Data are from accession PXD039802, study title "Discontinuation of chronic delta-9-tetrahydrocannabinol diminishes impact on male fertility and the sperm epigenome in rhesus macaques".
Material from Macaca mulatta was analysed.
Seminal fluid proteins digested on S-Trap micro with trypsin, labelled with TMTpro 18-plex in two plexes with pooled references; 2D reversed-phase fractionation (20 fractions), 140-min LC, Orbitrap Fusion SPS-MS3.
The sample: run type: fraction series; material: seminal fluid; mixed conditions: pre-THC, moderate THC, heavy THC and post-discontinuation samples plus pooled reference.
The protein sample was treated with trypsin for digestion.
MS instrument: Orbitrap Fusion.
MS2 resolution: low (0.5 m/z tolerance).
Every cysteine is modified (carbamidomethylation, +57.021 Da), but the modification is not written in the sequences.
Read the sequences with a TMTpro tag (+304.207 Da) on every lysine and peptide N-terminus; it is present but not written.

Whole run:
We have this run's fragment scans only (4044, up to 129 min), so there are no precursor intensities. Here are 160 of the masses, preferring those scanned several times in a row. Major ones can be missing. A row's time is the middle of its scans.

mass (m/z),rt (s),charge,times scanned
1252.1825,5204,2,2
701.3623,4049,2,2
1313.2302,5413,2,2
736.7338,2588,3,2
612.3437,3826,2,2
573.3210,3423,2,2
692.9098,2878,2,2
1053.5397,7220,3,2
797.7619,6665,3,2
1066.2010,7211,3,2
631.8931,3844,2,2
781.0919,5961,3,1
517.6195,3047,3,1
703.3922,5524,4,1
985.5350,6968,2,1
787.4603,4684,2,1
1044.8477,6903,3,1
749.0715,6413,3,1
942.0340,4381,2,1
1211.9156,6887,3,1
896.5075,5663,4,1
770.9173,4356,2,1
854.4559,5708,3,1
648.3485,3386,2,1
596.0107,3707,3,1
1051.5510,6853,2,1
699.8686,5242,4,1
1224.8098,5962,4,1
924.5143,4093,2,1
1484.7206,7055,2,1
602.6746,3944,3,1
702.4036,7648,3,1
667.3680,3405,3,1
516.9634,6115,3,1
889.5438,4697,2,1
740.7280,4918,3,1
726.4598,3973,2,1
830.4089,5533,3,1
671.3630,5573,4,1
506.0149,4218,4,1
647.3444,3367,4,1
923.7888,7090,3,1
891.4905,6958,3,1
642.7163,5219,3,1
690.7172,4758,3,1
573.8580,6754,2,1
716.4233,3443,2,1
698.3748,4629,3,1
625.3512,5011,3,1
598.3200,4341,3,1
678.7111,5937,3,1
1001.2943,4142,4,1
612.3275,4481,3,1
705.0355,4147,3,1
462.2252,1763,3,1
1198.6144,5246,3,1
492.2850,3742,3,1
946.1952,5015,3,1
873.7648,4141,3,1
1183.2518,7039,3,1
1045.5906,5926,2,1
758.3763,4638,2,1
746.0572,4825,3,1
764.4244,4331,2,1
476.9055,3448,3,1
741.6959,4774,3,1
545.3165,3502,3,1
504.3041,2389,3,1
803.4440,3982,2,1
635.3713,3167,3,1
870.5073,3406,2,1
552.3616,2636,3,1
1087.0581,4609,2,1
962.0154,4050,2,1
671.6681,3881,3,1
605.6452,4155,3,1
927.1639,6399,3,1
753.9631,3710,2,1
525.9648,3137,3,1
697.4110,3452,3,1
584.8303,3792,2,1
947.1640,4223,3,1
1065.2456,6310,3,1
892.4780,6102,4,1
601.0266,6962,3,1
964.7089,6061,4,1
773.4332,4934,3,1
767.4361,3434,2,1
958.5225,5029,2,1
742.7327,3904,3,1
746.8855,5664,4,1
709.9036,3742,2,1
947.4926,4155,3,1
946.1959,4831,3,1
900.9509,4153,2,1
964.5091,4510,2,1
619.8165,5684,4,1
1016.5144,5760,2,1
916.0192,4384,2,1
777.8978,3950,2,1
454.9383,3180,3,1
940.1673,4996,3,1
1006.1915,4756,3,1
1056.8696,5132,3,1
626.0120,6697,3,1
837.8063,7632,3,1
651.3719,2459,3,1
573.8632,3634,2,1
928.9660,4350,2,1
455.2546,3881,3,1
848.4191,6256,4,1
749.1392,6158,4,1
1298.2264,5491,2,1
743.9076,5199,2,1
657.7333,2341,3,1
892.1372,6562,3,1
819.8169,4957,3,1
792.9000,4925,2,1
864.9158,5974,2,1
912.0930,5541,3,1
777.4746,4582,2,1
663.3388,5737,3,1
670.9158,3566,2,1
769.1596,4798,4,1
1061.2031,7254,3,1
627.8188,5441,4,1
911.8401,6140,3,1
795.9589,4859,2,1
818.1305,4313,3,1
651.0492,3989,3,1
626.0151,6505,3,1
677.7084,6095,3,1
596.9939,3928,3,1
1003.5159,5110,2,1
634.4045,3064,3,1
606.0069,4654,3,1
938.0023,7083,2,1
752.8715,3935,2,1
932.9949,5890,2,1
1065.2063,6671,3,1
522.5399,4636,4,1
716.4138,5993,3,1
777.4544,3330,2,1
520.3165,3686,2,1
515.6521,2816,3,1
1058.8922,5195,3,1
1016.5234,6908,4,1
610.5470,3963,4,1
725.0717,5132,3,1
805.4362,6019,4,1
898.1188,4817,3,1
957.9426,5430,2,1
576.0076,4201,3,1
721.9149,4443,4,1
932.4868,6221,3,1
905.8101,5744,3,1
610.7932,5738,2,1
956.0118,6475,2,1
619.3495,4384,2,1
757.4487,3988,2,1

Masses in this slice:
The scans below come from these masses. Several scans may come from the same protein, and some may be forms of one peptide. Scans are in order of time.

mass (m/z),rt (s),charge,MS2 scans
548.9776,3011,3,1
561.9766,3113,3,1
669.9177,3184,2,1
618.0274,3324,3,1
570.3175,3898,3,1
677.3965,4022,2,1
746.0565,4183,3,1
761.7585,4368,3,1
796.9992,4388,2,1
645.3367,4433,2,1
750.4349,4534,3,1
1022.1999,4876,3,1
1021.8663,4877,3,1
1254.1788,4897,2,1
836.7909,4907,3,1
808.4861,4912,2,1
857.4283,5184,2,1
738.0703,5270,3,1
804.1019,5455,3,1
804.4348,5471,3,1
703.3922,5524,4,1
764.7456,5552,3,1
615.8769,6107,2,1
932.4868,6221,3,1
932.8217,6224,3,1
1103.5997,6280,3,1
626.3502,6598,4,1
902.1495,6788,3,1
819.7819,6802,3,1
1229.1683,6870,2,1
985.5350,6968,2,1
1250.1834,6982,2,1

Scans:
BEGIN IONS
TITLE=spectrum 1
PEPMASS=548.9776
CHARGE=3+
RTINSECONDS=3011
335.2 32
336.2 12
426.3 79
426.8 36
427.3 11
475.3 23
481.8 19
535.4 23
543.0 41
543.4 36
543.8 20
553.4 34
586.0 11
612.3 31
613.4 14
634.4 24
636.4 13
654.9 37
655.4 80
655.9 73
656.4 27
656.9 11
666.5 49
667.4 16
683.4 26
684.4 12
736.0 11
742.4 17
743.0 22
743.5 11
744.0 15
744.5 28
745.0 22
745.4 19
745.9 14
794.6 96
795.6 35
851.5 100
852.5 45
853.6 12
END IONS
Fragment ions:
475.3  y5
612.3  y6
683.4  y7
851.5  y9
426.3  y9^2
553.4  b2
666.5  b3
794.6  b4
586.0  b8^2
636.4  b9^2
736.0  b12^2
535.4  b2-H2O
543.0  p-H2O^3
613.4  y6 iso1
667.4  b3 iso1
684.4  y7 iso1
795.6  b4 iso1
852.5  y9 iso1
Ranking:
1. FTLQPAAHTGAAR: 0.99
From: Interleukin-1 receptor type 2 (EGK_05626, A0A8J8XTE9)

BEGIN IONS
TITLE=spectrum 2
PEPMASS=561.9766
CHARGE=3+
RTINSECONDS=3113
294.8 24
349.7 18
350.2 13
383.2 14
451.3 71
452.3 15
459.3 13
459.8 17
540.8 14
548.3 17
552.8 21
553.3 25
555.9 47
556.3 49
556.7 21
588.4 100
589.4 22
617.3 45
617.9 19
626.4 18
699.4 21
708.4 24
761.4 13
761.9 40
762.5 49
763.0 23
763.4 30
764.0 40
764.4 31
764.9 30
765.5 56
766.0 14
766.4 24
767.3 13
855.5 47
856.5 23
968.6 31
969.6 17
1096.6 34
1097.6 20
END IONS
Fragment ions: no ion series assigned
Ranking: unidentified

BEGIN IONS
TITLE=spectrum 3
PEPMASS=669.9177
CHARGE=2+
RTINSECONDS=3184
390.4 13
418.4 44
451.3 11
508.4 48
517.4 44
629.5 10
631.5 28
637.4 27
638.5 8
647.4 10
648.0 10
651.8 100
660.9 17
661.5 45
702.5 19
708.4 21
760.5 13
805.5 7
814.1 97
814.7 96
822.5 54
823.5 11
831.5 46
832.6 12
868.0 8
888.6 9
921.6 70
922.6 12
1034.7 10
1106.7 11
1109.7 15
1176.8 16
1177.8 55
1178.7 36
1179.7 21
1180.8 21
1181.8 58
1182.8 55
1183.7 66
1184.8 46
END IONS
Fragment ions:
451.3  y1
508.4  y2
637.4  y3
708.4  y4
822.5  y5
921.6  y6
418.4  b1
517.4  b2
631.5  b3
702.5  b4
831.5  b5
888.6  b6
805.5  y5-NH3
390.4  a1
660.9  p-H2O^2
638.5  y3 iso1
823.5  y5 iso1
832.6  b5 iso1
922.6  y6 iso1
Ranking:
1. LVNAEGK: 0.99
From: Catalase (CAT, A0A1D5R8V9)

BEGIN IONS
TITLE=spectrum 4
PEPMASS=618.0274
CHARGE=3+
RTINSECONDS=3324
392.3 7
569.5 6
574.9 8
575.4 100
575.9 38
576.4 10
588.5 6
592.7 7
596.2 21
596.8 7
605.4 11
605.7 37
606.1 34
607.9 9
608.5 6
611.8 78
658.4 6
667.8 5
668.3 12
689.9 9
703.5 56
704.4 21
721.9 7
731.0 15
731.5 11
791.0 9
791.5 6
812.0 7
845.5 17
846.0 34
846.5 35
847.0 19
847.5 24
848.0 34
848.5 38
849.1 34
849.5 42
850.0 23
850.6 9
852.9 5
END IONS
Fragment ions:
731.0  y10^2
392.3  b1
588.5  b3
703.5  b4
574.9  b8^2
791.0  b9^2
721.9  y10-H2O^2
Ranking:
1. SPVDICTAKPR: 0.98
From: Antithrombin-III (SERPINC1, A0N066)

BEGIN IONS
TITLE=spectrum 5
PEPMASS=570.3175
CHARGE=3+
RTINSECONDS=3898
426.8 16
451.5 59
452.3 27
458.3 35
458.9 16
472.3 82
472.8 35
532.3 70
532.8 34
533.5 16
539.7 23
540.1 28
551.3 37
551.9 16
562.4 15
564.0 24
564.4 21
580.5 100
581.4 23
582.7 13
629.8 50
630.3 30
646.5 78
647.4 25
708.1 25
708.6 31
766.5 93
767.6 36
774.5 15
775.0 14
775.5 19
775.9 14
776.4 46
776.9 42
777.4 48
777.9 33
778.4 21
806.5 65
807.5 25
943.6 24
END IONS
Fragment ions:
451.5  y1
580.5  y2
766.5  y3
532.3  y5^2
646.5  b3
806.5  b4
943.6  b5
472.3  b5^2
629.8  b7^2
562.4  y2-H2O
564.4  p-H2O^3
581.4  y2 iso1
647.4  b3 iso1
767.6  y3 iso1
807.5  b4 iso1
Ranking:
1. VLECHWEK: 0.99
From: Epididymal protein 3A (EDDM3A, F7AJB1)

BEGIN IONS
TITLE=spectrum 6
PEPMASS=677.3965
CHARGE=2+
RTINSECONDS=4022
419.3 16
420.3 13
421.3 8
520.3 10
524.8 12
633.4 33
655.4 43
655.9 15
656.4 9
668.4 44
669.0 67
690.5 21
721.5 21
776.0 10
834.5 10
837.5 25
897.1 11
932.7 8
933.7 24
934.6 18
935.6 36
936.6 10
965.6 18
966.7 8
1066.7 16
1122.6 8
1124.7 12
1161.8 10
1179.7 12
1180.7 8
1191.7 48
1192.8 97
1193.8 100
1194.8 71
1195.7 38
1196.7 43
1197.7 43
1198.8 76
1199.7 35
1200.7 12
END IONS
Fragment ions:
721.5  y6
834.5  y7
935.6  y8
419.3  b1
520.3  b2
633.4  b3
690.5  b4
837.5  b5
965.6  b6
1066.7  b7
1179.7  b8
1161.8  b8-H2O
668.4  p-H2O^2
936.6  y8 iso1
966.7  b6 iso1
1180.7  b8 iso1
Ranking:
1. NTLGFQTLR: 0.99
From: Interleukin-1 receptor type 2 (EGK_05626, A0A8J8XTE9)

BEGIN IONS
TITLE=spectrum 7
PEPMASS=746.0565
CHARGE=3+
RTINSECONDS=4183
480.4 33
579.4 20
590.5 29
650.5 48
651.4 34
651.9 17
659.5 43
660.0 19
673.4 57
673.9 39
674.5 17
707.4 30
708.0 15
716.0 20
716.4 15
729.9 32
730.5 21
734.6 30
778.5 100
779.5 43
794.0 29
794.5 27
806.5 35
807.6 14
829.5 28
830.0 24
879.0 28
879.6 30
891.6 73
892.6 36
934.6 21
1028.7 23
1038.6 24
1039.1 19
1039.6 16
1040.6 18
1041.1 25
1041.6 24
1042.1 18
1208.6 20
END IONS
Fragment ions:
480.4  y4
579.4  y5
650.5  y6
778.5  y7
891.6  y8
1028.7  y9
651.9  y11^2
716.0  y12^2
590.5  b3
806.5  b5
934.6  b6
1208.6  b8
673.4  b9^2
729.9  b10^2
794.0  b11^2
829.5  b12^2
879.0  b13^2
659.5  b4-H2O
779.5  y7 iso1
807.6  b5 iso1
892.6  y8 iso1
Ranking:
1. SVVSEQCNHLQAVFASR: 0.99
From: Glypican-4 (GPC4, G7NRL5)

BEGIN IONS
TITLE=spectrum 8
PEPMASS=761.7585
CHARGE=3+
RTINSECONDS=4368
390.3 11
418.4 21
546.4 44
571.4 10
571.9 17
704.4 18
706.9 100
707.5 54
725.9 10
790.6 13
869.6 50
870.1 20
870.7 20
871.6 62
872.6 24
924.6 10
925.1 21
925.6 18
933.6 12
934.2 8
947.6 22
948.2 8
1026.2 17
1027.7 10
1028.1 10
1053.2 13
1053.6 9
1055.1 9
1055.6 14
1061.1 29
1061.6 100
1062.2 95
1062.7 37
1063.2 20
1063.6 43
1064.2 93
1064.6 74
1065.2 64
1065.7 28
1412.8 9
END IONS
Fragment ions:
704.4  y6
1412.8  y9
706.9  y9^2
869.6  y12^2
933.6  y13^2
418.4  b1
546.4  b2
871.6  b5
725.9  b7^2
790.6  b8^2
947.6  b11^2
1055.1  b13^2
924.6  y13-H2O^2
390.3  y3 or a1
872.6  b5 iso1
Ranking:
1. LQPLDFKENAEQSR: 0.99
From: Antithrombin-III (SERPINC1, A0N066)

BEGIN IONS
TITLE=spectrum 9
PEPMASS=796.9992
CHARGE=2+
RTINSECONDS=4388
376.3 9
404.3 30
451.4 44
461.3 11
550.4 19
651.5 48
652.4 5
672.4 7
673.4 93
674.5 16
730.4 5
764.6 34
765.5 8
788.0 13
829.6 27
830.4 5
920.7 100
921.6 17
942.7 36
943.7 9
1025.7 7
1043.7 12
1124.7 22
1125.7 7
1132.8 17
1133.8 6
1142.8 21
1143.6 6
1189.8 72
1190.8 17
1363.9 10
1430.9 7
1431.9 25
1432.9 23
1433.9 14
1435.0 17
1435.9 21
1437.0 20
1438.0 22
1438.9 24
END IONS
Fragment ions:
451.4  y1
550.4  y2
651.5  y3
764.6  y4
920.7  y6
1132.8  y8
1189.8  y9
404.3  b1
461.3  b2
673.4  b4
730.4  b5
829.6  b6
942.7  b7
1043.7  b8
1142.8  b9
1025.7  b8-H2O
1124.7  b9-H2O
376.3  a1
788.0  p-H2O^2
652.4  y3 iso1
674.5  b4 iso1
765.5  y4 iso1
830.4  b6 iso1
921.6  y6 iso1
943.7  b7 iso1
1125.7  b9-H2O iso1
1133.8  y8 iso1
1143.6  b9 iso1
1190.8  y9 iso1
Ranking:
1. VGPDGVITVK: 0.99
From: Cadherin-1 (CDH1, F7H4U0)

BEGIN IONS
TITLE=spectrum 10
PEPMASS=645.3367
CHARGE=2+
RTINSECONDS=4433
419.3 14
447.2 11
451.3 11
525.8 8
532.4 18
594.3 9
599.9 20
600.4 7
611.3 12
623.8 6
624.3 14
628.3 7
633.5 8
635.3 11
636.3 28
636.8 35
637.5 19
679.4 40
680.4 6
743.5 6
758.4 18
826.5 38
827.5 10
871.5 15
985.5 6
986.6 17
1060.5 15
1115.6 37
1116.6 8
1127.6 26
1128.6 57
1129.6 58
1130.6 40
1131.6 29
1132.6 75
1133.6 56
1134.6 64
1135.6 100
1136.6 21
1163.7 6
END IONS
Fragment ions:
611.3  y4
758.4  y5
871.5  y6
419.3  b1
532.4  b2
679.4  b3
826.5  b4
986.6  b5
1115.6  b6
447.2  y3-NH3
594.3  y4-NH3
636.3  p-H2O^2
680.4  b3 iso1
827.5  b4 iso1
1116.6  b6 iso1
Ranking:
1. NLFFCER: 0.99
From: Cadherin-1 (CDH1, F7H4U0)

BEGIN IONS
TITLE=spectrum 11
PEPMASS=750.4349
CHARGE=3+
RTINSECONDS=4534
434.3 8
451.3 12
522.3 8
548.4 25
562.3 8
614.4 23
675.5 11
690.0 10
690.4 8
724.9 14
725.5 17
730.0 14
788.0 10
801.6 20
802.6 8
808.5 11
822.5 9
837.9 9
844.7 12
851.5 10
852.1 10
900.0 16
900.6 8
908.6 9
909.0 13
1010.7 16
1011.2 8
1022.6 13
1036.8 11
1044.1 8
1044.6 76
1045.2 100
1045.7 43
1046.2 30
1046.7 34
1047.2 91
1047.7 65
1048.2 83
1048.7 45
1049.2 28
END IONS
Fragment ions:
451.3  y1
548.4  y2
801.6  y5
614.4  y10^2
788.0  y13^2
844.7  y14^2
908.6  y15^2
434.3  b1
562.3  b2
675.5  b3
822.5  b4
1022.6  b6
724.9  b11^2
851.5  b14^2
1010.7  y7-H2O
802.6  y5 iso1
Ranking:
1. EQLFAEAAGARPGVPK: 0.99
From: von Willebrand factor A domain containing 1 (LOC114675333, A0A5F7ZMS4)

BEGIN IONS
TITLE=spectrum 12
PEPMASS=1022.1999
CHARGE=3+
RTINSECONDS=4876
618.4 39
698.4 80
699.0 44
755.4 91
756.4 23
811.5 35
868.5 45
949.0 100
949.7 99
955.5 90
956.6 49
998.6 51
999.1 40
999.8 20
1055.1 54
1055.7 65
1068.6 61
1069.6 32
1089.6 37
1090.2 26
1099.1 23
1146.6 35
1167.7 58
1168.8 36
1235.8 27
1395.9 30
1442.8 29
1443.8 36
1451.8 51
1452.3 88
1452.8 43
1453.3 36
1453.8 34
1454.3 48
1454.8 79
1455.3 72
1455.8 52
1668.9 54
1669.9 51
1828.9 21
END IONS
Fragment ions:
698.4  y6
755.4  y7
868.5  y8
955.5  y9
1068.6  y10
1167.7  y11
1442.8  y13
1668.9  y15
1828.9  y16
1235.8  b5
618.4  b5^2
1395.9  b6
811.5  b8^2
949.0  b10^2
998.6  b11^2
1055.1  b12^2
756.4  y7 iso1
956.6  y9 iso1
1069.6  y10 iso1
1168.8  y11 iso1
1669.9  y15 iso1
Ranking:
1. LKQQECPECDVLSLGTYTASR via the M+1 peak: 0.90
From: Alpha-1,6-mannosyl-glycoprotein 2-beta-N-acetylglucosaminyltransferase (MGAT2, G7MXP7)

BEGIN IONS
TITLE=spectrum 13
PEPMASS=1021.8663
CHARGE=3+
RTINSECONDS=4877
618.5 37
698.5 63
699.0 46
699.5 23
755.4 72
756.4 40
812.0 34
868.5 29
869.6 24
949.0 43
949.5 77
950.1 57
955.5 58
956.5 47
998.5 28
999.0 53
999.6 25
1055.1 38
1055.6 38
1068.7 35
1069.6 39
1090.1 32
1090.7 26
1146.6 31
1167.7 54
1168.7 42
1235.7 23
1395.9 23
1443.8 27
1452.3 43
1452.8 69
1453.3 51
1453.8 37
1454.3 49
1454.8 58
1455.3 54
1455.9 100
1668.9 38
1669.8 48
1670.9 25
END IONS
Fragment ions:
698.5  y6
755.4  y7
868.5  y8
955.5  y9
1068.7  y10
1167.7  y11
1668.9  y15
1235.7  b5
618.5  b5^2
1395.9  b6
949.0  b10^2
998.5  b11^2
1055.1  b12^2
756.4  y7 iso1
1168.7  y11 iso1
1669.8  y15 iso1
Ranking:
1. LKQQECPECDVLSLGTYTASR: 0.90
From: Alpha-1,6-mannosyl-glycoprotein 2-beta-N-acetylglucosaminyltransferase (MGAT2, G7MXP7)

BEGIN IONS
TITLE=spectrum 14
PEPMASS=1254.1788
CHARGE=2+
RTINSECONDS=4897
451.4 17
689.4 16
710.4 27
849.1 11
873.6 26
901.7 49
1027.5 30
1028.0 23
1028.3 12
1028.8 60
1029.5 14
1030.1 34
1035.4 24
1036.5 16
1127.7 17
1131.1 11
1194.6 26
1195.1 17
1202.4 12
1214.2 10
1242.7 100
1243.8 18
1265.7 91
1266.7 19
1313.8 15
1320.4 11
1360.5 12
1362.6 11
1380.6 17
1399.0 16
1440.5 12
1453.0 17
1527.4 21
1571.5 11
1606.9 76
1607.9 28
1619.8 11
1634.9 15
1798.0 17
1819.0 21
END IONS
Fragment ions:
451.4  y1
710.4  y3
1194.6  y7
1265.7  y8
1380.6  y9
1606.9  y11
1819.0  y13
689.4  b3
901.7  b5
1127.7  b7
1242.7  b8
1313.8  b9
1634.9  b12
1798.0  b13
873.6  y4 or a5
1243.8  b8 iso1
1266.7  y8 iso1
1607.9  y11 iso1
Ranking:
1. IRDVLPEDAGTYYCVK: 0.99
From: Ig-like domain-containing protein (LOC717432, A0A5F8A179)

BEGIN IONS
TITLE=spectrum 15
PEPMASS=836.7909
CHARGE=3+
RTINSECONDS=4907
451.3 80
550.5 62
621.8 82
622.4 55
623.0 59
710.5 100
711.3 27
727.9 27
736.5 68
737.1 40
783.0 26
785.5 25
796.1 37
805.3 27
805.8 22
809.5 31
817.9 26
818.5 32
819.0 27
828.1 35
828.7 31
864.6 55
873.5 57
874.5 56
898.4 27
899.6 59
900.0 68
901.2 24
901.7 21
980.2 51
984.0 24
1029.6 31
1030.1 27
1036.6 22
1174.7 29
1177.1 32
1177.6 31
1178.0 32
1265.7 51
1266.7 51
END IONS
Fragment ions:
451.3  y1
550.5  y2
710.5  y3
873.5  y4
1036.6  y5
1265.7  y8
901.7  b5
621.8  b8^2
736.5  b11^2
817.9  b12^2
899.6  b13^2
711.3  y3 iso1
1266.7  y8 iso1
Ranking:
1. IRDVLPEDAGTYYCVK via the M+1 peak: 0.90
From: Ig-like domain-containing protein (LOC717432, A0A5F8A179)

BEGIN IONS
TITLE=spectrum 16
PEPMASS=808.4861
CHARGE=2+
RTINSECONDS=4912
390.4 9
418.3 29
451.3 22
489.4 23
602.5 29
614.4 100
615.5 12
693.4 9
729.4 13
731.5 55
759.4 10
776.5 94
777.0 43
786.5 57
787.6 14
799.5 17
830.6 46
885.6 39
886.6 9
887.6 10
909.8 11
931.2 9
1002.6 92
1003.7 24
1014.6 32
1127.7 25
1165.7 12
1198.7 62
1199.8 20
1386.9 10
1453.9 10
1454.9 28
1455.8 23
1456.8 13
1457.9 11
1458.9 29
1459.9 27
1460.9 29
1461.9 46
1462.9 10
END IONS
Fragment ions:
451.3  y1
614.4  y2
729.4  y3
786.5  y4
885.6  y5
1014.6  y6
1127.7  y7
1198.7  y8
418.3  b1
489.4  b2
602.5  b3
731.5  b4
830.6  b5
887.6  b6
1002.6  b7
1165.7  b8
390.4  a1
799.5  p-H2O^2
615.5  y2 iso1
787.6  y4 iso1
886.6  y5 iso1
1003.7  b7 iso1
1199.8  y8 iso1
Ranking:
1. IALEVGDYK: 0.99
From: Cadherin-1 (CDH1, F7H4U0)

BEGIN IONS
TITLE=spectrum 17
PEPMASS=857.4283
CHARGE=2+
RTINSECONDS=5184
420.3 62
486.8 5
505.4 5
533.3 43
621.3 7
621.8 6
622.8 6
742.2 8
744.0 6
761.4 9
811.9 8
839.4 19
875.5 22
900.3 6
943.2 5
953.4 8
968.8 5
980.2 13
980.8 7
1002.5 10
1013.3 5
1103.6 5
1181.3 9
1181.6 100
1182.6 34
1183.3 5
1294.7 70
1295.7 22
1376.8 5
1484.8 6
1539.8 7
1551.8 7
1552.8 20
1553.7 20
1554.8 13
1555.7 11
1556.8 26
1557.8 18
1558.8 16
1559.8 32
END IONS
Fragment ions:
742.2  y5
839.4  y6
953.4  y7
1181.6  y9
1294.7  y10
420.3  b1
533.3  b2
761.4  b4
875.5  b5
1103.6  b7
1376.8  b9
1539.8  b10
505.4  a2
1182.6  y9 iso1
1295.7  y10 iso1
Ranking:
1. DIPMNPMCIYR: 0.99
From: Antithrombin-III (SERPINC1, A0N066)

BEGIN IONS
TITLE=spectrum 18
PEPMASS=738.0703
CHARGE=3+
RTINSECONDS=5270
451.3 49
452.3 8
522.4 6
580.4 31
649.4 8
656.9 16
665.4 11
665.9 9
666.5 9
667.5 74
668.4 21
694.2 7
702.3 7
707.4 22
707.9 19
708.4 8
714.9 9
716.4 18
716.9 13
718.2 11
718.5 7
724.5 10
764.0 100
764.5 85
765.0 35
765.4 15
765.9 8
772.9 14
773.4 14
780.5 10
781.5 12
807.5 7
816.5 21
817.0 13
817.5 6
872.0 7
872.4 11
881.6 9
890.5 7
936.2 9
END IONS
Fragment ions:
451.3  y1
580.4  y2
667.5  y3
780.5  y4
881.6  y5
890.5  b4
665.9  b8^2
716.4  b9^2
772.9  b10^2
816.5  b11^2
649.4  y3-H2O
656.9  b8-H2O^2
707.4  b9-H2O^2
764.0  b10-H2O^2
807.5  b11-H2O^2
872.0  b12-H2O^2
452.3  y1 iso1
668.4  y3 iso1
Ranking:
1. QYM[Oxidation]FPETLTISEK via the M+1 peak: 0.99
From: Alpha-1,6-mannosyl-glycoprotein 2-beta-N-acetylglucosaminyltransferase (MGAT2, G7MXP7)

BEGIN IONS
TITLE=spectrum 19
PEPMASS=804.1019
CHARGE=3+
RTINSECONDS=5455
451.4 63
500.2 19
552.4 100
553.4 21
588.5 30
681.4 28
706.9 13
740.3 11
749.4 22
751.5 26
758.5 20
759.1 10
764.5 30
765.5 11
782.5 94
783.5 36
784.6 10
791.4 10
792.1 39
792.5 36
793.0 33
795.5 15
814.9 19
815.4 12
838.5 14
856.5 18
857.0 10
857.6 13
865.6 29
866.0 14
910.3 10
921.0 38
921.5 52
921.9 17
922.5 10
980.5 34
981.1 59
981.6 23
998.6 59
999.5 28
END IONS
Fragment ions:
451.4  y1
552.4  y2
681.4  y3
782.5  y4
706.9  y10^2
588.5  b3
751.5  b4
838.5  b5
998.6  b6
758.5  b11^2
814.9  b12^2
865.6  b13^2
749.4  b11-H2O^2
856.5  b13-H2O^2
921.0  b14-H2O^2
980.5  b15^2 or b6-H2O
553.4  y2 iso1
783.5  y4 iso1
999.5  b6 iso1
Ranking:
1. IAVYSCPFDGTITETK: 0.99
From: T-complex protein 1 subunit theta (CCT8, A0A5F7Z7P5)

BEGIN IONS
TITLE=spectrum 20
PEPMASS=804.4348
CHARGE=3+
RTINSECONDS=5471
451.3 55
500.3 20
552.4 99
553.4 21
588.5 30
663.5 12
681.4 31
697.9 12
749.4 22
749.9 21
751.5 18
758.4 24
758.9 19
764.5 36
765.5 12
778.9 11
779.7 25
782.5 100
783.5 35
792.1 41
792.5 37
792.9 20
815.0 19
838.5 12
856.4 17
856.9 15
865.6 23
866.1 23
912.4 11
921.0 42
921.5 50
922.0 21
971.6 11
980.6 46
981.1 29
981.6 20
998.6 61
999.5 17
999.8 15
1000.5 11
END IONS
Fragment ions:
451.3  y1
552.4  y2
681.4  y3
782.5  y4
912.4  y13^2
588.5  b3
751.5  b4
838.5  b5
998.6  b6
758.4  b11^2
815.0  b12^2
865.6  b13^2
749.4  b11-H2O^2
921.0  b14-H2O^2
971.6  b15-H2O^2
980.6  b15^2 or b6-H2O
553.4  y2 iso1
783.5  y4 iso1
999.5  b6 iso1
Ranking:
1. IAVYSCPFDGTITETK via the M+1 peak: 0.99
From: T-complex protein 1 subunit theta (CCT8, A0A5F7Z7P5)

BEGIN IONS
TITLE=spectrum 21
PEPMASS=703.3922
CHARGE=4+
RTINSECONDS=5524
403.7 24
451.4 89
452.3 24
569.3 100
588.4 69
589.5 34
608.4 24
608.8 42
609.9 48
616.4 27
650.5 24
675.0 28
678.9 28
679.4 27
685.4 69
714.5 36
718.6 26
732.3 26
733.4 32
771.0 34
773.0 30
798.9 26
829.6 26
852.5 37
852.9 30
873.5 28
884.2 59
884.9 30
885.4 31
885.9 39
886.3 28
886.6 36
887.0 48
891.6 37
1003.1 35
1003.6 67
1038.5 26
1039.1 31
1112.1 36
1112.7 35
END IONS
Fragment ions:
451.4  y1
588.4  y2
403.7  y4^2
885.9  y12^2
609.9  y13^3
685.4  b4
714.5  b11^2
771.0  b12^2
852.5  b13^2
1003.1  b16^2
1038.5  b17^2
1112.1  b18^2
718.6  y3-NH3
452.3  y1 iso1
589.5  y2 iso1
Ranking:
1. LPGIVAEGRDDLYVSDAFHK: 0.99
From: Antithrombin-III (SERPINC1, A0N066)

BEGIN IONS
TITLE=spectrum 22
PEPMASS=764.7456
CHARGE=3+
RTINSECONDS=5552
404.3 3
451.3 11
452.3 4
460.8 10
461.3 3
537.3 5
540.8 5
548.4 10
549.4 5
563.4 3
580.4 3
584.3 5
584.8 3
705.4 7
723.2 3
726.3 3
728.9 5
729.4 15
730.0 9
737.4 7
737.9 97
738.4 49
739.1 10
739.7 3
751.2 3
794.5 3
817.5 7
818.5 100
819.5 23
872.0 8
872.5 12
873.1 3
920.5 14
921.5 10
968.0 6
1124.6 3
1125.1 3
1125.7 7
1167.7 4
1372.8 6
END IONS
Fragment ions:
451.3  y1
580.4  y2
920.5  y5
460.8  y5^2
540.8  y6^2
1167.7  y7
584.3  y7^2
737.9  y10^2
794.5  y11^2
705.4  b3
818.5  b4
1125.7  b7
1372.8  b9
728.9  y10-H2O^2
452.3  y1 iso1
819.5  b4 iso1
Ranking:
1. DWVIPPISCPENEK: 0.99
From: Cadherin-1 (CDH1, F7H4U0)

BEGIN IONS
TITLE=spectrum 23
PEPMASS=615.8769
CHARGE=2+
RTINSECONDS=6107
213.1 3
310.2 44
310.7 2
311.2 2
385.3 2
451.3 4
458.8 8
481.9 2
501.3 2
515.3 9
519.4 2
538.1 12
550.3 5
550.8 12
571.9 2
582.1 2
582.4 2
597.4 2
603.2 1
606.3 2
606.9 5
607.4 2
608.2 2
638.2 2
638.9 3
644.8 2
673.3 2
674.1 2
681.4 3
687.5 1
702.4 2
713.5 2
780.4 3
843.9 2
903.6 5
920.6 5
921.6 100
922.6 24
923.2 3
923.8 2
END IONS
Fragment ions:
213.1  y2
310.2  y3
921.6  b6
903.6  b6-H2O
606.9  p-H2O^2
922.6  b6 iso1
Ranking:
1. FAIATLPPP: 0.60
From: Proteasome subunit beta (PSMB6, F7HR46), if the peptide is right

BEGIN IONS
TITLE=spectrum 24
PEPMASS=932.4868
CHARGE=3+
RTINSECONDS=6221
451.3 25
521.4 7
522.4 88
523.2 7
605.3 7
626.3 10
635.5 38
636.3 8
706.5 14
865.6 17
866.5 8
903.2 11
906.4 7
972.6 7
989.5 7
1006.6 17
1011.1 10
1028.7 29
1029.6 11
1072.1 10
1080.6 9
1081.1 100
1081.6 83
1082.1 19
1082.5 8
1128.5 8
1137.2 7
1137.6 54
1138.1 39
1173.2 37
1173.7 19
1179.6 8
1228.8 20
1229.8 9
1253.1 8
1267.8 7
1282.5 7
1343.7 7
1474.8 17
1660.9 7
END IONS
Fragment ions:
451.3  y1
522.4  y2
635.5  y3
706.5  y4
1006.6  y7
865.6  b6
1028.7  b7
1228.8  b9
1343.7  b10
1474.8  b11
1660.9  b13
1081.1  b18^2
1137.6  b19^2
1173.2  b20^2
989.5  y7-NH3
972.6  b16-H2O^2
1072.1  b18-H2O^2
1128.5  b19-H2O^2
523.2  y2 iso1
636.3  y3 iso1
866.5  b6 iso1
1029.6  b7 iso1
1229.8  b9 iso1
Ranking:
1. ATFAGLYSLDMGEEGDQAIAK: 0.99
From: Glutathione synthetase (GSS, F7EMC7)

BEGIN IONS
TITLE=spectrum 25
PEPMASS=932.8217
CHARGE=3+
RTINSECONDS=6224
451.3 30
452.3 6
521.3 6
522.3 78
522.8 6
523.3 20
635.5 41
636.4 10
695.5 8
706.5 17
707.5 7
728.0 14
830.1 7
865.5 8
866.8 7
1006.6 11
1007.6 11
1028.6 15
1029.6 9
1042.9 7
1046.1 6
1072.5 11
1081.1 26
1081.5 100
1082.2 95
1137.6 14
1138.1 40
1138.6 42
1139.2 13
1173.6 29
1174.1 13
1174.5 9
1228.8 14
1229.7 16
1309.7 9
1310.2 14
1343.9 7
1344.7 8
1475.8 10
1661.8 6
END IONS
Fragment ions:
451.3  y1
522.3  y2
635.5  y3
706.5  y4
1006.6  y7
695.5  b4
865.5  b6
1028.6  b7
1228.8  b9
1343.9  b10
1081.1  b18^2
1137.6  b19^2
452.3  y1 iso1
636.4  y3 iso1
707.5  y4 iso1
1029.6  b7 iso1
Ranking:
1. ATFAGLYSLDMGEEGDQAIAK via the M+1 peak: 0.55
2. ATFAGLYSLDMGEEGDQ[Deamidated]AIAK: 0.15
Deamidation and a 13C precursor both add about 1 Da.
From: Glutathione synthetase (GSS, F7EMC7), if the peptide is right

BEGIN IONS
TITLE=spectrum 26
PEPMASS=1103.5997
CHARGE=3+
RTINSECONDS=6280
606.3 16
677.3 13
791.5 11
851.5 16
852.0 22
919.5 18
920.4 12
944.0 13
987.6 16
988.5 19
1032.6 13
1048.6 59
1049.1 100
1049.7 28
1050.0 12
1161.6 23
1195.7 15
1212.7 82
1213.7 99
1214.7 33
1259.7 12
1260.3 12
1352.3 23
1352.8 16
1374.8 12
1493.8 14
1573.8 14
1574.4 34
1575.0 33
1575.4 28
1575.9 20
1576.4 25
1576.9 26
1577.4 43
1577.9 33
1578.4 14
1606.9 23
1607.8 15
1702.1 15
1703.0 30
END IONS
Fragment ions:
791.5  y6
987.6  y8
1213.7  y10
1703.0  y12
852.0  y12^2
944.0  y14^2
1195.7  y18^2
1352.3  y21^2
606.3  b3
677.3  b4
919.5  b6
1032.6  b7
1493.8  b11
1606.9  b12
1048.6  b14^2
1161.6  b16^2
1259.7  b18^2
1374.8  b20^2
920.4  b6 iso1
1214.7  y10 iso1
1607.8  b12 iso1
Ranking:
1. EGDALELTCEAIGKPQ[Deamidated]PVMVTWVR: 0.60
2. EGDALELTCEAIGKPQPVMVTWVR via the M+1 peak: 0.25
Deamidation and a 13C precursor both add about 1 Da.
From: Cell adhesion molecule 1 (CADM1, A0A1D5RGN2)

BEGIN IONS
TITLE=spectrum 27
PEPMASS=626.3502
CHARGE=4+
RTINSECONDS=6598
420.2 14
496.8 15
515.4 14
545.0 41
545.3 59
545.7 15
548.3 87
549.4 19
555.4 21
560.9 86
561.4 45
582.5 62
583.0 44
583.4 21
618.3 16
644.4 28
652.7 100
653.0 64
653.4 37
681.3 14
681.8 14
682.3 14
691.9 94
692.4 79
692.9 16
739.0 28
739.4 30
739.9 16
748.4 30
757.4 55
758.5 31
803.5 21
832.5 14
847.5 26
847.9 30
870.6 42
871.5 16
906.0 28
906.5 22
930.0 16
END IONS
Fragment ions:
545.3  y4
644.4  y5
757.4  y6
870.6  y7
560.9  y9^2
618.3  y10^2
832.5  y14^2
906.0  y15^2
555.4  b2
692.4  b3
420.2  b4^2
691.9  b9^2
748.4  b10^2
545.0  b11^3
930.0  b13^2
653.4  b14^3
758.5  y6 iso1
871.5  y7 iso1
Ranking:
1. HLHFVDVDDLHIIVQELR: 0.99
From: von Willebrand factor A domain containing 1 (LOC114675333, A0A5F7ZMS4)

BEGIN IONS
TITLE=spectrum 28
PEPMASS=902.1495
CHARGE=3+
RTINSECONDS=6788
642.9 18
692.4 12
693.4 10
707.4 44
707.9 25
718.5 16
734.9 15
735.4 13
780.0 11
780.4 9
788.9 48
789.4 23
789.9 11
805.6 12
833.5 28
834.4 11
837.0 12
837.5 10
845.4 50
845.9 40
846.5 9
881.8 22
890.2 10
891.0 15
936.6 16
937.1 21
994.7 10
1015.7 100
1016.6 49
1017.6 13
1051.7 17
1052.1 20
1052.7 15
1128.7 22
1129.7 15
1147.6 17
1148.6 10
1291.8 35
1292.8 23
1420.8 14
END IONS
Fragment ions:
692.4  y6
805.6  y7
1015.7  y9
1128.7  y10
1291.8  y11
1420.8  y12
936.6  y16^2
1051.7  y18^2
718.5  b4
833.5  b5
1147.6  b8
642.9  b9^2
707.4  b10^2
788.9  b11^2
845.4  b12^2
834.4  b5 iso1
1016.6  y9 iso1
1148.6  b8 iso1
1292.8  y11 iso1
Ranking:
1. IANDN[Deamidated]SLNHEYLPILGLAEFR: 0.75
2. IANDNSLN[Deamidated]HEYLPILGLAEFR: 0.20
The peaks do not settle the modification site.
From: Aspartate aminotransferase (GOT1, H9EVG6)

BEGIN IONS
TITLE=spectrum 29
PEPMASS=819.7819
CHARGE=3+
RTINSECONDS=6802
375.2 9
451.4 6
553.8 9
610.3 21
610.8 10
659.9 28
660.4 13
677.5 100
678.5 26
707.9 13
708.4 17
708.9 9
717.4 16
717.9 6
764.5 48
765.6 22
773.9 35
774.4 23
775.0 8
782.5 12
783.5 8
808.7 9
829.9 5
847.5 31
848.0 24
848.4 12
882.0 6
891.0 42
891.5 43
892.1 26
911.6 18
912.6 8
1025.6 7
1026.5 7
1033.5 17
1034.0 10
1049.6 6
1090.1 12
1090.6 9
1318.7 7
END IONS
Fragment ions:
451.4  y1
677.5  y3
764.5  y4
911.6  y5
1049.6  b6
610.3  b8^2
1318.7  b9
659.9  b9^2
717.4  b10^2
773.9  b11^2
847.5  b12^2
891.0  b13^2
708.4  b10-H2O^2
882.0  b13-H2O^2
678.5  y3 iso1
765.6  y4 iso1
912.6  y5 iso1
Ranking:
1. EQLQDMGLVDLFSPEK: 0.90
From: Antithrombin-III (SERPINC1, A0N066)

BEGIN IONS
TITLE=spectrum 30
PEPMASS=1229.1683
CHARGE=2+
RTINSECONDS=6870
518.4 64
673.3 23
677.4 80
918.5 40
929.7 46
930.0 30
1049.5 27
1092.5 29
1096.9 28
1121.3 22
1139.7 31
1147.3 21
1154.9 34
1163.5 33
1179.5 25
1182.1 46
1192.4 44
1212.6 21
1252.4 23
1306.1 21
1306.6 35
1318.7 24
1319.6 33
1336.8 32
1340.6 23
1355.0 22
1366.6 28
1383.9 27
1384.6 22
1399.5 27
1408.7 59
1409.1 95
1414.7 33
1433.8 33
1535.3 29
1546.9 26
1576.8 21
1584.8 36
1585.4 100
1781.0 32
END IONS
The same neutral mass as scan 29, at another charge. Shared peaks include scan 29's b6, b9 and y3.
Fragment ions:
677.4  y3
1139.7  y7
1408.7  y10
918.5  b5
1049.5  b6
1318.7  b9
1433.8  b10
1546.9  b11
1781.0  b13
Ranking:
1. EQLQDMGLVDLFSPEK: 0.90
From: Antithrombin-III (SERPINC1, A0N066)

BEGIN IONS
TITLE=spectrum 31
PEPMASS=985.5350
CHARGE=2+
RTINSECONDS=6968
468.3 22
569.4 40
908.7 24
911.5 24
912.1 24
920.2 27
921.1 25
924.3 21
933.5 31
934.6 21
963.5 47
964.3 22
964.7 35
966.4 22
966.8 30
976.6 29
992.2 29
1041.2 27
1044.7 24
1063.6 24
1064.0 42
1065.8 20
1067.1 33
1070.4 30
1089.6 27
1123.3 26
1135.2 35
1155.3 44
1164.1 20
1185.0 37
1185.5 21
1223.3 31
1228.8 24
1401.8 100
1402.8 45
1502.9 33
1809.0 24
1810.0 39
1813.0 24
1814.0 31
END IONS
Fragment ions:
933.5  y9
1401.8  y13
1502.9  y14
468.3  b1
569.4  b2
924.3  b5
976.6  p-H2O^2
934.6  y9 iso1
1402.8  y13 iso1
Ranking:
1. YTPEEIAMATVTALR: 0.90
From: a variant or close relative of Fructose-bisphosphate aldolase (ALDOA, F6SYK0)

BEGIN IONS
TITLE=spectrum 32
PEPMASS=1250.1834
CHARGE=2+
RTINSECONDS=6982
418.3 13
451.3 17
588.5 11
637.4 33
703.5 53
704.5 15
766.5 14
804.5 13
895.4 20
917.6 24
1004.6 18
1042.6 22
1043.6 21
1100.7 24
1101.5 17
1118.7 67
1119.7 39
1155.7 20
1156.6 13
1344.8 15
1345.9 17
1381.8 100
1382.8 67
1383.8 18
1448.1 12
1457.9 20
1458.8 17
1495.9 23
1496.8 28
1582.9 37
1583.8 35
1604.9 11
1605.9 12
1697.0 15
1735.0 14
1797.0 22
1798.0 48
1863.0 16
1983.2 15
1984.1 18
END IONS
Fragment ions:
451.3  y1
637.4  y2
766.5  y3
895.4  y4
1042.6  y5
1155.7  y6
1381.8  y8
1495.9  y9
1582.9  y10
1797.0  y12
1983.2  y14
418.3  b1
588.5  b3
703.5  b4
804.5  b5
917.6  b6
1004.6  b7
1118.7  b8
1344.8  b10
1457.9  b11
1604.9  b12
1863.0  b14
1100.7  b8-H2O
704.5  b4 iso1
1101.5  b8-H2O iso1
1119.7  b8 iso1
1156.6  y6 iso1
1382.8  y8 iso1
1458.8  b11 iso1
1583.8  y10 iso1
1605.9  b12 iso1
1984.1  y14 iso1
Ranking:
1. IVADTLSNPELFEEWK: 0.99
From: Aspartate aminotransferase (GOT1, H9EVG6)

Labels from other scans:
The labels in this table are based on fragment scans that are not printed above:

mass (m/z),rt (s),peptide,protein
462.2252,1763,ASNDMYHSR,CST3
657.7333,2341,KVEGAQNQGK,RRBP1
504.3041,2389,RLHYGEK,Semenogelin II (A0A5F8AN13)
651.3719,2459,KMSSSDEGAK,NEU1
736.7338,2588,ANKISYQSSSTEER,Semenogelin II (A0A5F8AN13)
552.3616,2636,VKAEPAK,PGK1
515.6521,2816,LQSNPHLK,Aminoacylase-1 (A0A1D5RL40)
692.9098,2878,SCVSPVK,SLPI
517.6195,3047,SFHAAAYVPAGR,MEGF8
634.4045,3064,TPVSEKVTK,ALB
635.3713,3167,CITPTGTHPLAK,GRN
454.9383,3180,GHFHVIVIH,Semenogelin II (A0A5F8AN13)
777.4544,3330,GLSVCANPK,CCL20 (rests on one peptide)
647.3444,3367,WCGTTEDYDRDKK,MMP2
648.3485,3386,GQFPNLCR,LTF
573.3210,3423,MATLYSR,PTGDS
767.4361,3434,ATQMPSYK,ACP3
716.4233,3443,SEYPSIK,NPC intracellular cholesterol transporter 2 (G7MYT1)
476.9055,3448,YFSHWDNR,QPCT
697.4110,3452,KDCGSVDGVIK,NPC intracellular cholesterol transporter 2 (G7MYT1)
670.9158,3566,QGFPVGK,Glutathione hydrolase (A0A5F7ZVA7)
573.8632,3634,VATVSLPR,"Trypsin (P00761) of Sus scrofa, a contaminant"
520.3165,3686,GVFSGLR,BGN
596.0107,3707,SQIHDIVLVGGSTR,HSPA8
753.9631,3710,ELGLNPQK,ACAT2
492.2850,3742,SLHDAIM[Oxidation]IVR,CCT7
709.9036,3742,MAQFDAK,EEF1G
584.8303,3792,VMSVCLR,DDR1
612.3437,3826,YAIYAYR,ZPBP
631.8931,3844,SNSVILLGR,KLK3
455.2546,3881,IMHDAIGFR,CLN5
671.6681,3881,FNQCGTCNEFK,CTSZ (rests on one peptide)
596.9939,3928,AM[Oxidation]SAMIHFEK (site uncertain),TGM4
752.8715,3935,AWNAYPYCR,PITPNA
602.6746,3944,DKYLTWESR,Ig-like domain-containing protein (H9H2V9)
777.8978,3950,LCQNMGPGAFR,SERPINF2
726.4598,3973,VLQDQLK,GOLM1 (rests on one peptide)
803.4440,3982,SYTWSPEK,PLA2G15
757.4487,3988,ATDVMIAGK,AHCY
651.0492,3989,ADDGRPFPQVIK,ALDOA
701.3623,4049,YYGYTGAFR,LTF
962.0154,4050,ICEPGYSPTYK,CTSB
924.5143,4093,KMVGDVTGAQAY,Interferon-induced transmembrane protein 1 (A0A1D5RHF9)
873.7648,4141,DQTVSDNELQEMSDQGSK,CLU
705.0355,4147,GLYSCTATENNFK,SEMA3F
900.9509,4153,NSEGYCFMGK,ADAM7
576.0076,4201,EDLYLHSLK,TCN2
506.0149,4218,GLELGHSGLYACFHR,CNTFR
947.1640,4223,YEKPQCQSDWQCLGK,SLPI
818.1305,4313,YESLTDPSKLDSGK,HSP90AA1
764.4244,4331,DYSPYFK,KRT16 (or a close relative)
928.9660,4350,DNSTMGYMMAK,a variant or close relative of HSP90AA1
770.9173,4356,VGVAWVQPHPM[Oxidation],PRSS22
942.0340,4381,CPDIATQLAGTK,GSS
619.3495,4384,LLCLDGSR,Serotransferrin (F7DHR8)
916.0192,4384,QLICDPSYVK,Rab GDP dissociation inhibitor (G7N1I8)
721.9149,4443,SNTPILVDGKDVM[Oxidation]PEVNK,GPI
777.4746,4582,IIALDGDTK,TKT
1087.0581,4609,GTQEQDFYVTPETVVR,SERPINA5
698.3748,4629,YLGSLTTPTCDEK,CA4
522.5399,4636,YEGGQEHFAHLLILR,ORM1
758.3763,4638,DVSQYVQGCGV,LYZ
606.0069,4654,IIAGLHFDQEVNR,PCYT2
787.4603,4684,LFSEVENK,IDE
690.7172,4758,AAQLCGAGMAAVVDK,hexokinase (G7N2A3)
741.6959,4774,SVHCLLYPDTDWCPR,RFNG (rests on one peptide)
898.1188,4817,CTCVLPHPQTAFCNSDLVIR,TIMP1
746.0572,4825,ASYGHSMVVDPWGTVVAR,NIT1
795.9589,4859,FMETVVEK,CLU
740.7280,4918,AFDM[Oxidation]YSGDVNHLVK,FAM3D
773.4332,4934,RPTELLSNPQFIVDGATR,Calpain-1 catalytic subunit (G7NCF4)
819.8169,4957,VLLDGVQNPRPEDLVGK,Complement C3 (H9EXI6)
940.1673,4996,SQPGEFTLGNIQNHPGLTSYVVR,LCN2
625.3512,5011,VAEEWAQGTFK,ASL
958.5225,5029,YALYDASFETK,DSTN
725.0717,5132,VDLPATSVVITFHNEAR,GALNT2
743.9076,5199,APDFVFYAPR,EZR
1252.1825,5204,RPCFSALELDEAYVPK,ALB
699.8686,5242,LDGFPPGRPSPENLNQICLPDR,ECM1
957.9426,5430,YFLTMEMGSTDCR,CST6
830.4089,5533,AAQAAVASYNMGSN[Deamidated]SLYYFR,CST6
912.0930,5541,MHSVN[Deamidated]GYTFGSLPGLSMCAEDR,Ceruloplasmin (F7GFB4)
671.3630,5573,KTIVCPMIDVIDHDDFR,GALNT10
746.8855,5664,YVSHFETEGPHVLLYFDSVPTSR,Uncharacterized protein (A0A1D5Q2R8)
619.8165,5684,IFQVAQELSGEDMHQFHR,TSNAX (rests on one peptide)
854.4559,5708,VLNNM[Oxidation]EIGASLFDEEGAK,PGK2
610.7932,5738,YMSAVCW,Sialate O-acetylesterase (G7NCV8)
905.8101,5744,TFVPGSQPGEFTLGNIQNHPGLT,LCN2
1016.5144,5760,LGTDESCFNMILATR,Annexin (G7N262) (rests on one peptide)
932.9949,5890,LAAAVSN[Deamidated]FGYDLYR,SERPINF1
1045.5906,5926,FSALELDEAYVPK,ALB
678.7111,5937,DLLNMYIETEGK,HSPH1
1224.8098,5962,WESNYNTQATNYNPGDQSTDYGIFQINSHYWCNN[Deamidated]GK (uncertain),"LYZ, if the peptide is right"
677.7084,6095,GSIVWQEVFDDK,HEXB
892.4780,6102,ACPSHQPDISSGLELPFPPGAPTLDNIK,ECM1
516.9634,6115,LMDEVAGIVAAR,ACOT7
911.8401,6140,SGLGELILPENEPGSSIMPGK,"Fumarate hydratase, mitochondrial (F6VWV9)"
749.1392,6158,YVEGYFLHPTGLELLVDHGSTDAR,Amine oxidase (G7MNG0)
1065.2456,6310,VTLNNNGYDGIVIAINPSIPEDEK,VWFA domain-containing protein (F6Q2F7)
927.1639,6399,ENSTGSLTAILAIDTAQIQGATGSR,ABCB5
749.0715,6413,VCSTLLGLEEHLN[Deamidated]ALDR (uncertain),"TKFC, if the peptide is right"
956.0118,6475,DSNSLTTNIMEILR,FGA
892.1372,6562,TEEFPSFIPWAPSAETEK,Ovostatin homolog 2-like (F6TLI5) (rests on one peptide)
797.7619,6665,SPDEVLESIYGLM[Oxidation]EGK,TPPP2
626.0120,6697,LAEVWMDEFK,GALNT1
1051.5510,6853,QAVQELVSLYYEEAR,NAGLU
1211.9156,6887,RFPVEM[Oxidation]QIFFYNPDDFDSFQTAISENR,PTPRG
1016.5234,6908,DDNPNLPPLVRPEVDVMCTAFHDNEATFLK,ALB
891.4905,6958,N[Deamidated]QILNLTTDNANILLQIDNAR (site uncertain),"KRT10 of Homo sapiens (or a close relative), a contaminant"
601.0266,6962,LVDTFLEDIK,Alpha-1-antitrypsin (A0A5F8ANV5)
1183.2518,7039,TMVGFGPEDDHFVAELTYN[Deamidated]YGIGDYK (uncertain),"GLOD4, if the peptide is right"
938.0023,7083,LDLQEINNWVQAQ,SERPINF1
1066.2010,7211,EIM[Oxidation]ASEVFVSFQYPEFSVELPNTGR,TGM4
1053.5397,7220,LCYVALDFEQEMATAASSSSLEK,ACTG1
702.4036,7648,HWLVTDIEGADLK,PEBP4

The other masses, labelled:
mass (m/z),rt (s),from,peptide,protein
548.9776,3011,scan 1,FTLQPAAHTGAAR,Interleukin-1 receptor type 2 (A0A8J8XTE9)
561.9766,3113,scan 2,unknown,-
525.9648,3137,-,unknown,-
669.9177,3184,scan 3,LVNAEGK,CAT
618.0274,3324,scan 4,SPVDICTAKPR,SERPINC1
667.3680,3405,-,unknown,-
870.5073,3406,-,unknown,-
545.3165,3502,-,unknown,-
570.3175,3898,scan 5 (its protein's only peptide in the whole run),VLECHWEK,EDDM3A (rests on one peptide)
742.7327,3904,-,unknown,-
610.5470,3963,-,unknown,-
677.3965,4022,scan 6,NTLGFQTLR,Interleukin-1 receptor type 2 (A0A8J8XTE9)
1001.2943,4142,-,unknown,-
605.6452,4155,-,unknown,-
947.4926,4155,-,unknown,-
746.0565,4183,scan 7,SVVSEQCNHLQAVFASR,GPC4
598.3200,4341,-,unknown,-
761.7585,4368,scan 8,LQPLDFKENAEQSR,SERPINC1
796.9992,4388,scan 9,VGPDGVITVK,CDH1
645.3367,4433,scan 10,NLFFCER,CDH1
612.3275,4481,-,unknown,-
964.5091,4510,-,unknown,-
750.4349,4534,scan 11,EQLFAEAAGARPGVPK,von Willebrand factor A domain containing 1 (A0A5F7ZMS4)
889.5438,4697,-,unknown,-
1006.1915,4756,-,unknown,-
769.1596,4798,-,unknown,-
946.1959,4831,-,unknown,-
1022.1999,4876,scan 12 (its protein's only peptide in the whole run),LKQQECPECDVLSLGTYTASR via the M+1 peak,MGAT2 (rests on one peptide)
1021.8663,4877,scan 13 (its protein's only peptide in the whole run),LKQQECPECDVLSLGTYTASR,MGAT2 (rests on one peptide)
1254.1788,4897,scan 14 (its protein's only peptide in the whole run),IRDVLPEDAGTYYCVK,Ig-like domain-containing protein (A0A5F8A179) (rests on one peptide)
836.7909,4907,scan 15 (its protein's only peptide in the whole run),IRDVLPEDAGTYYCVK via the M+1 peak,Ig-like domain-containing protein (A0A5F8A179) (rests on one peptide)
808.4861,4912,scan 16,IALEVGDYK,CDH1
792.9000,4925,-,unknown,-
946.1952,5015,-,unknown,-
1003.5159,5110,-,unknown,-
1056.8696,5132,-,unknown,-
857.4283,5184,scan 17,DIPMNPMCIYR,SERPINC1
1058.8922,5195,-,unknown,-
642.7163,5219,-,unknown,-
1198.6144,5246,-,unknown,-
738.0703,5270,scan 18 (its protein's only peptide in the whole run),QYM[Oxidation]FPETLTISEK via the M+1 peak,MGAT2 (rests on one peptide)
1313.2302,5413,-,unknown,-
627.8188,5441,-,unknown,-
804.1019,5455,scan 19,IAVYSCPFDGTITETK,CCT8
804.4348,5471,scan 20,IAVYSCPFDGTITETK via the M+1 peak,CCT8
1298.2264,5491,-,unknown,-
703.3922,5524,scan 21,LPGIVAEGRDDLYVSDAFHK,SERPINC1
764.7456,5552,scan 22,DWVIPPISCPENEK,CDH1
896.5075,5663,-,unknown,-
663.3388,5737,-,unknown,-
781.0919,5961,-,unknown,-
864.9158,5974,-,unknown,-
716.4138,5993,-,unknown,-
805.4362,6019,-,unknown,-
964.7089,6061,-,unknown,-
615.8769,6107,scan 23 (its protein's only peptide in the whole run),FAIATLPPP (uncertain),"PSMB6, if the peptide is right (rests on one peptide)"
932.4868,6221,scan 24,ATFAGLYSLDMGEEGDQAIAK,GSS
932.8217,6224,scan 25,ATFAGLYSLDMGEEGDQAIAK via the M+1 peak (uncertain),"GSS, if the peptide is right"
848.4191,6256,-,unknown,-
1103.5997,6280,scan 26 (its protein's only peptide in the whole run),EGDALELTCEAIGKPQ[Deamidated]PVMVTWVR (uncertain),CADM1 (rests on one peptide)
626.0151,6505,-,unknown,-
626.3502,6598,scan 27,HLHFVDVDDLHIIVQELR,von Willebrand factor A domain containing 1 (A0A5F7ZMS4)
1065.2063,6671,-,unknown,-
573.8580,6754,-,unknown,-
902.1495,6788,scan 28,IANDN[Deamidated]SLNHEYLPILGLAEFR (site uncertain),GOT1
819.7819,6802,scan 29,EQLQDMGLVDLFSPEK,SERPINC1
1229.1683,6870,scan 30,EQLQDMGLVDLFSPEK,SERPINC1
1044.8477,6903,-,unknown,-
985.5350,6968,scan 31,YTPEEIAMATVTALR,a variant or close relative of ALDOA
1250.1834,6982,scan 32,IVADTLSNPELFEEWK,GOT1
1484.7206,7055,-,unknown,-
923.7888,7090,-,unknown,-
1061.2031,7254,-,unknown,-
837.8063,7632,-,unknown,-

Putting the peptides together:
- Scans 1 and 6: 2 peptides of Interleukin-1 receptor type 2 (EGK_05626, A0A8J8XTE9). These scans cover residues 14-26 and 330-338 of its 398 residues.
- Scans 4, 8, 17, 21, 29 and 30: 5 peptides of Antithrombin-III (SERPINC1, A0N066). These scans cover residues 35-56, 202-215, 365-380 and 383-402 of its 464 residues.
- Scans 9, 10, 16 and 22: 4 peptides of Cadherin-1 (CDH1, F7H4U0). These scans cover residues 77-86, 155-168, 599-605 and 656-664 of its 882 residues.
- Scans 11 and 27: 2 peptides of von Willebrand factor A domain containing 1 (LOC114675333, A0A5F7ZMS4). These scans cover residues 122-137 and 189-206 of its 593 residues.
- Scans 12, 13 and 18: 2 peptides of Alpha-1,6-mannosyl-glycoprotein 2-beta-N-acetylglucosaminyltransferase (MGAT2, G7MXP7). These scans cover residues 278-298 and 404-416 of its 447 residues.
- Scans 28 and 32: 2 peptides of Aspartate aminotransferase (GOT1, H9EVG6). These scans cover residues 61-81 and 306-321 of its 413 residues.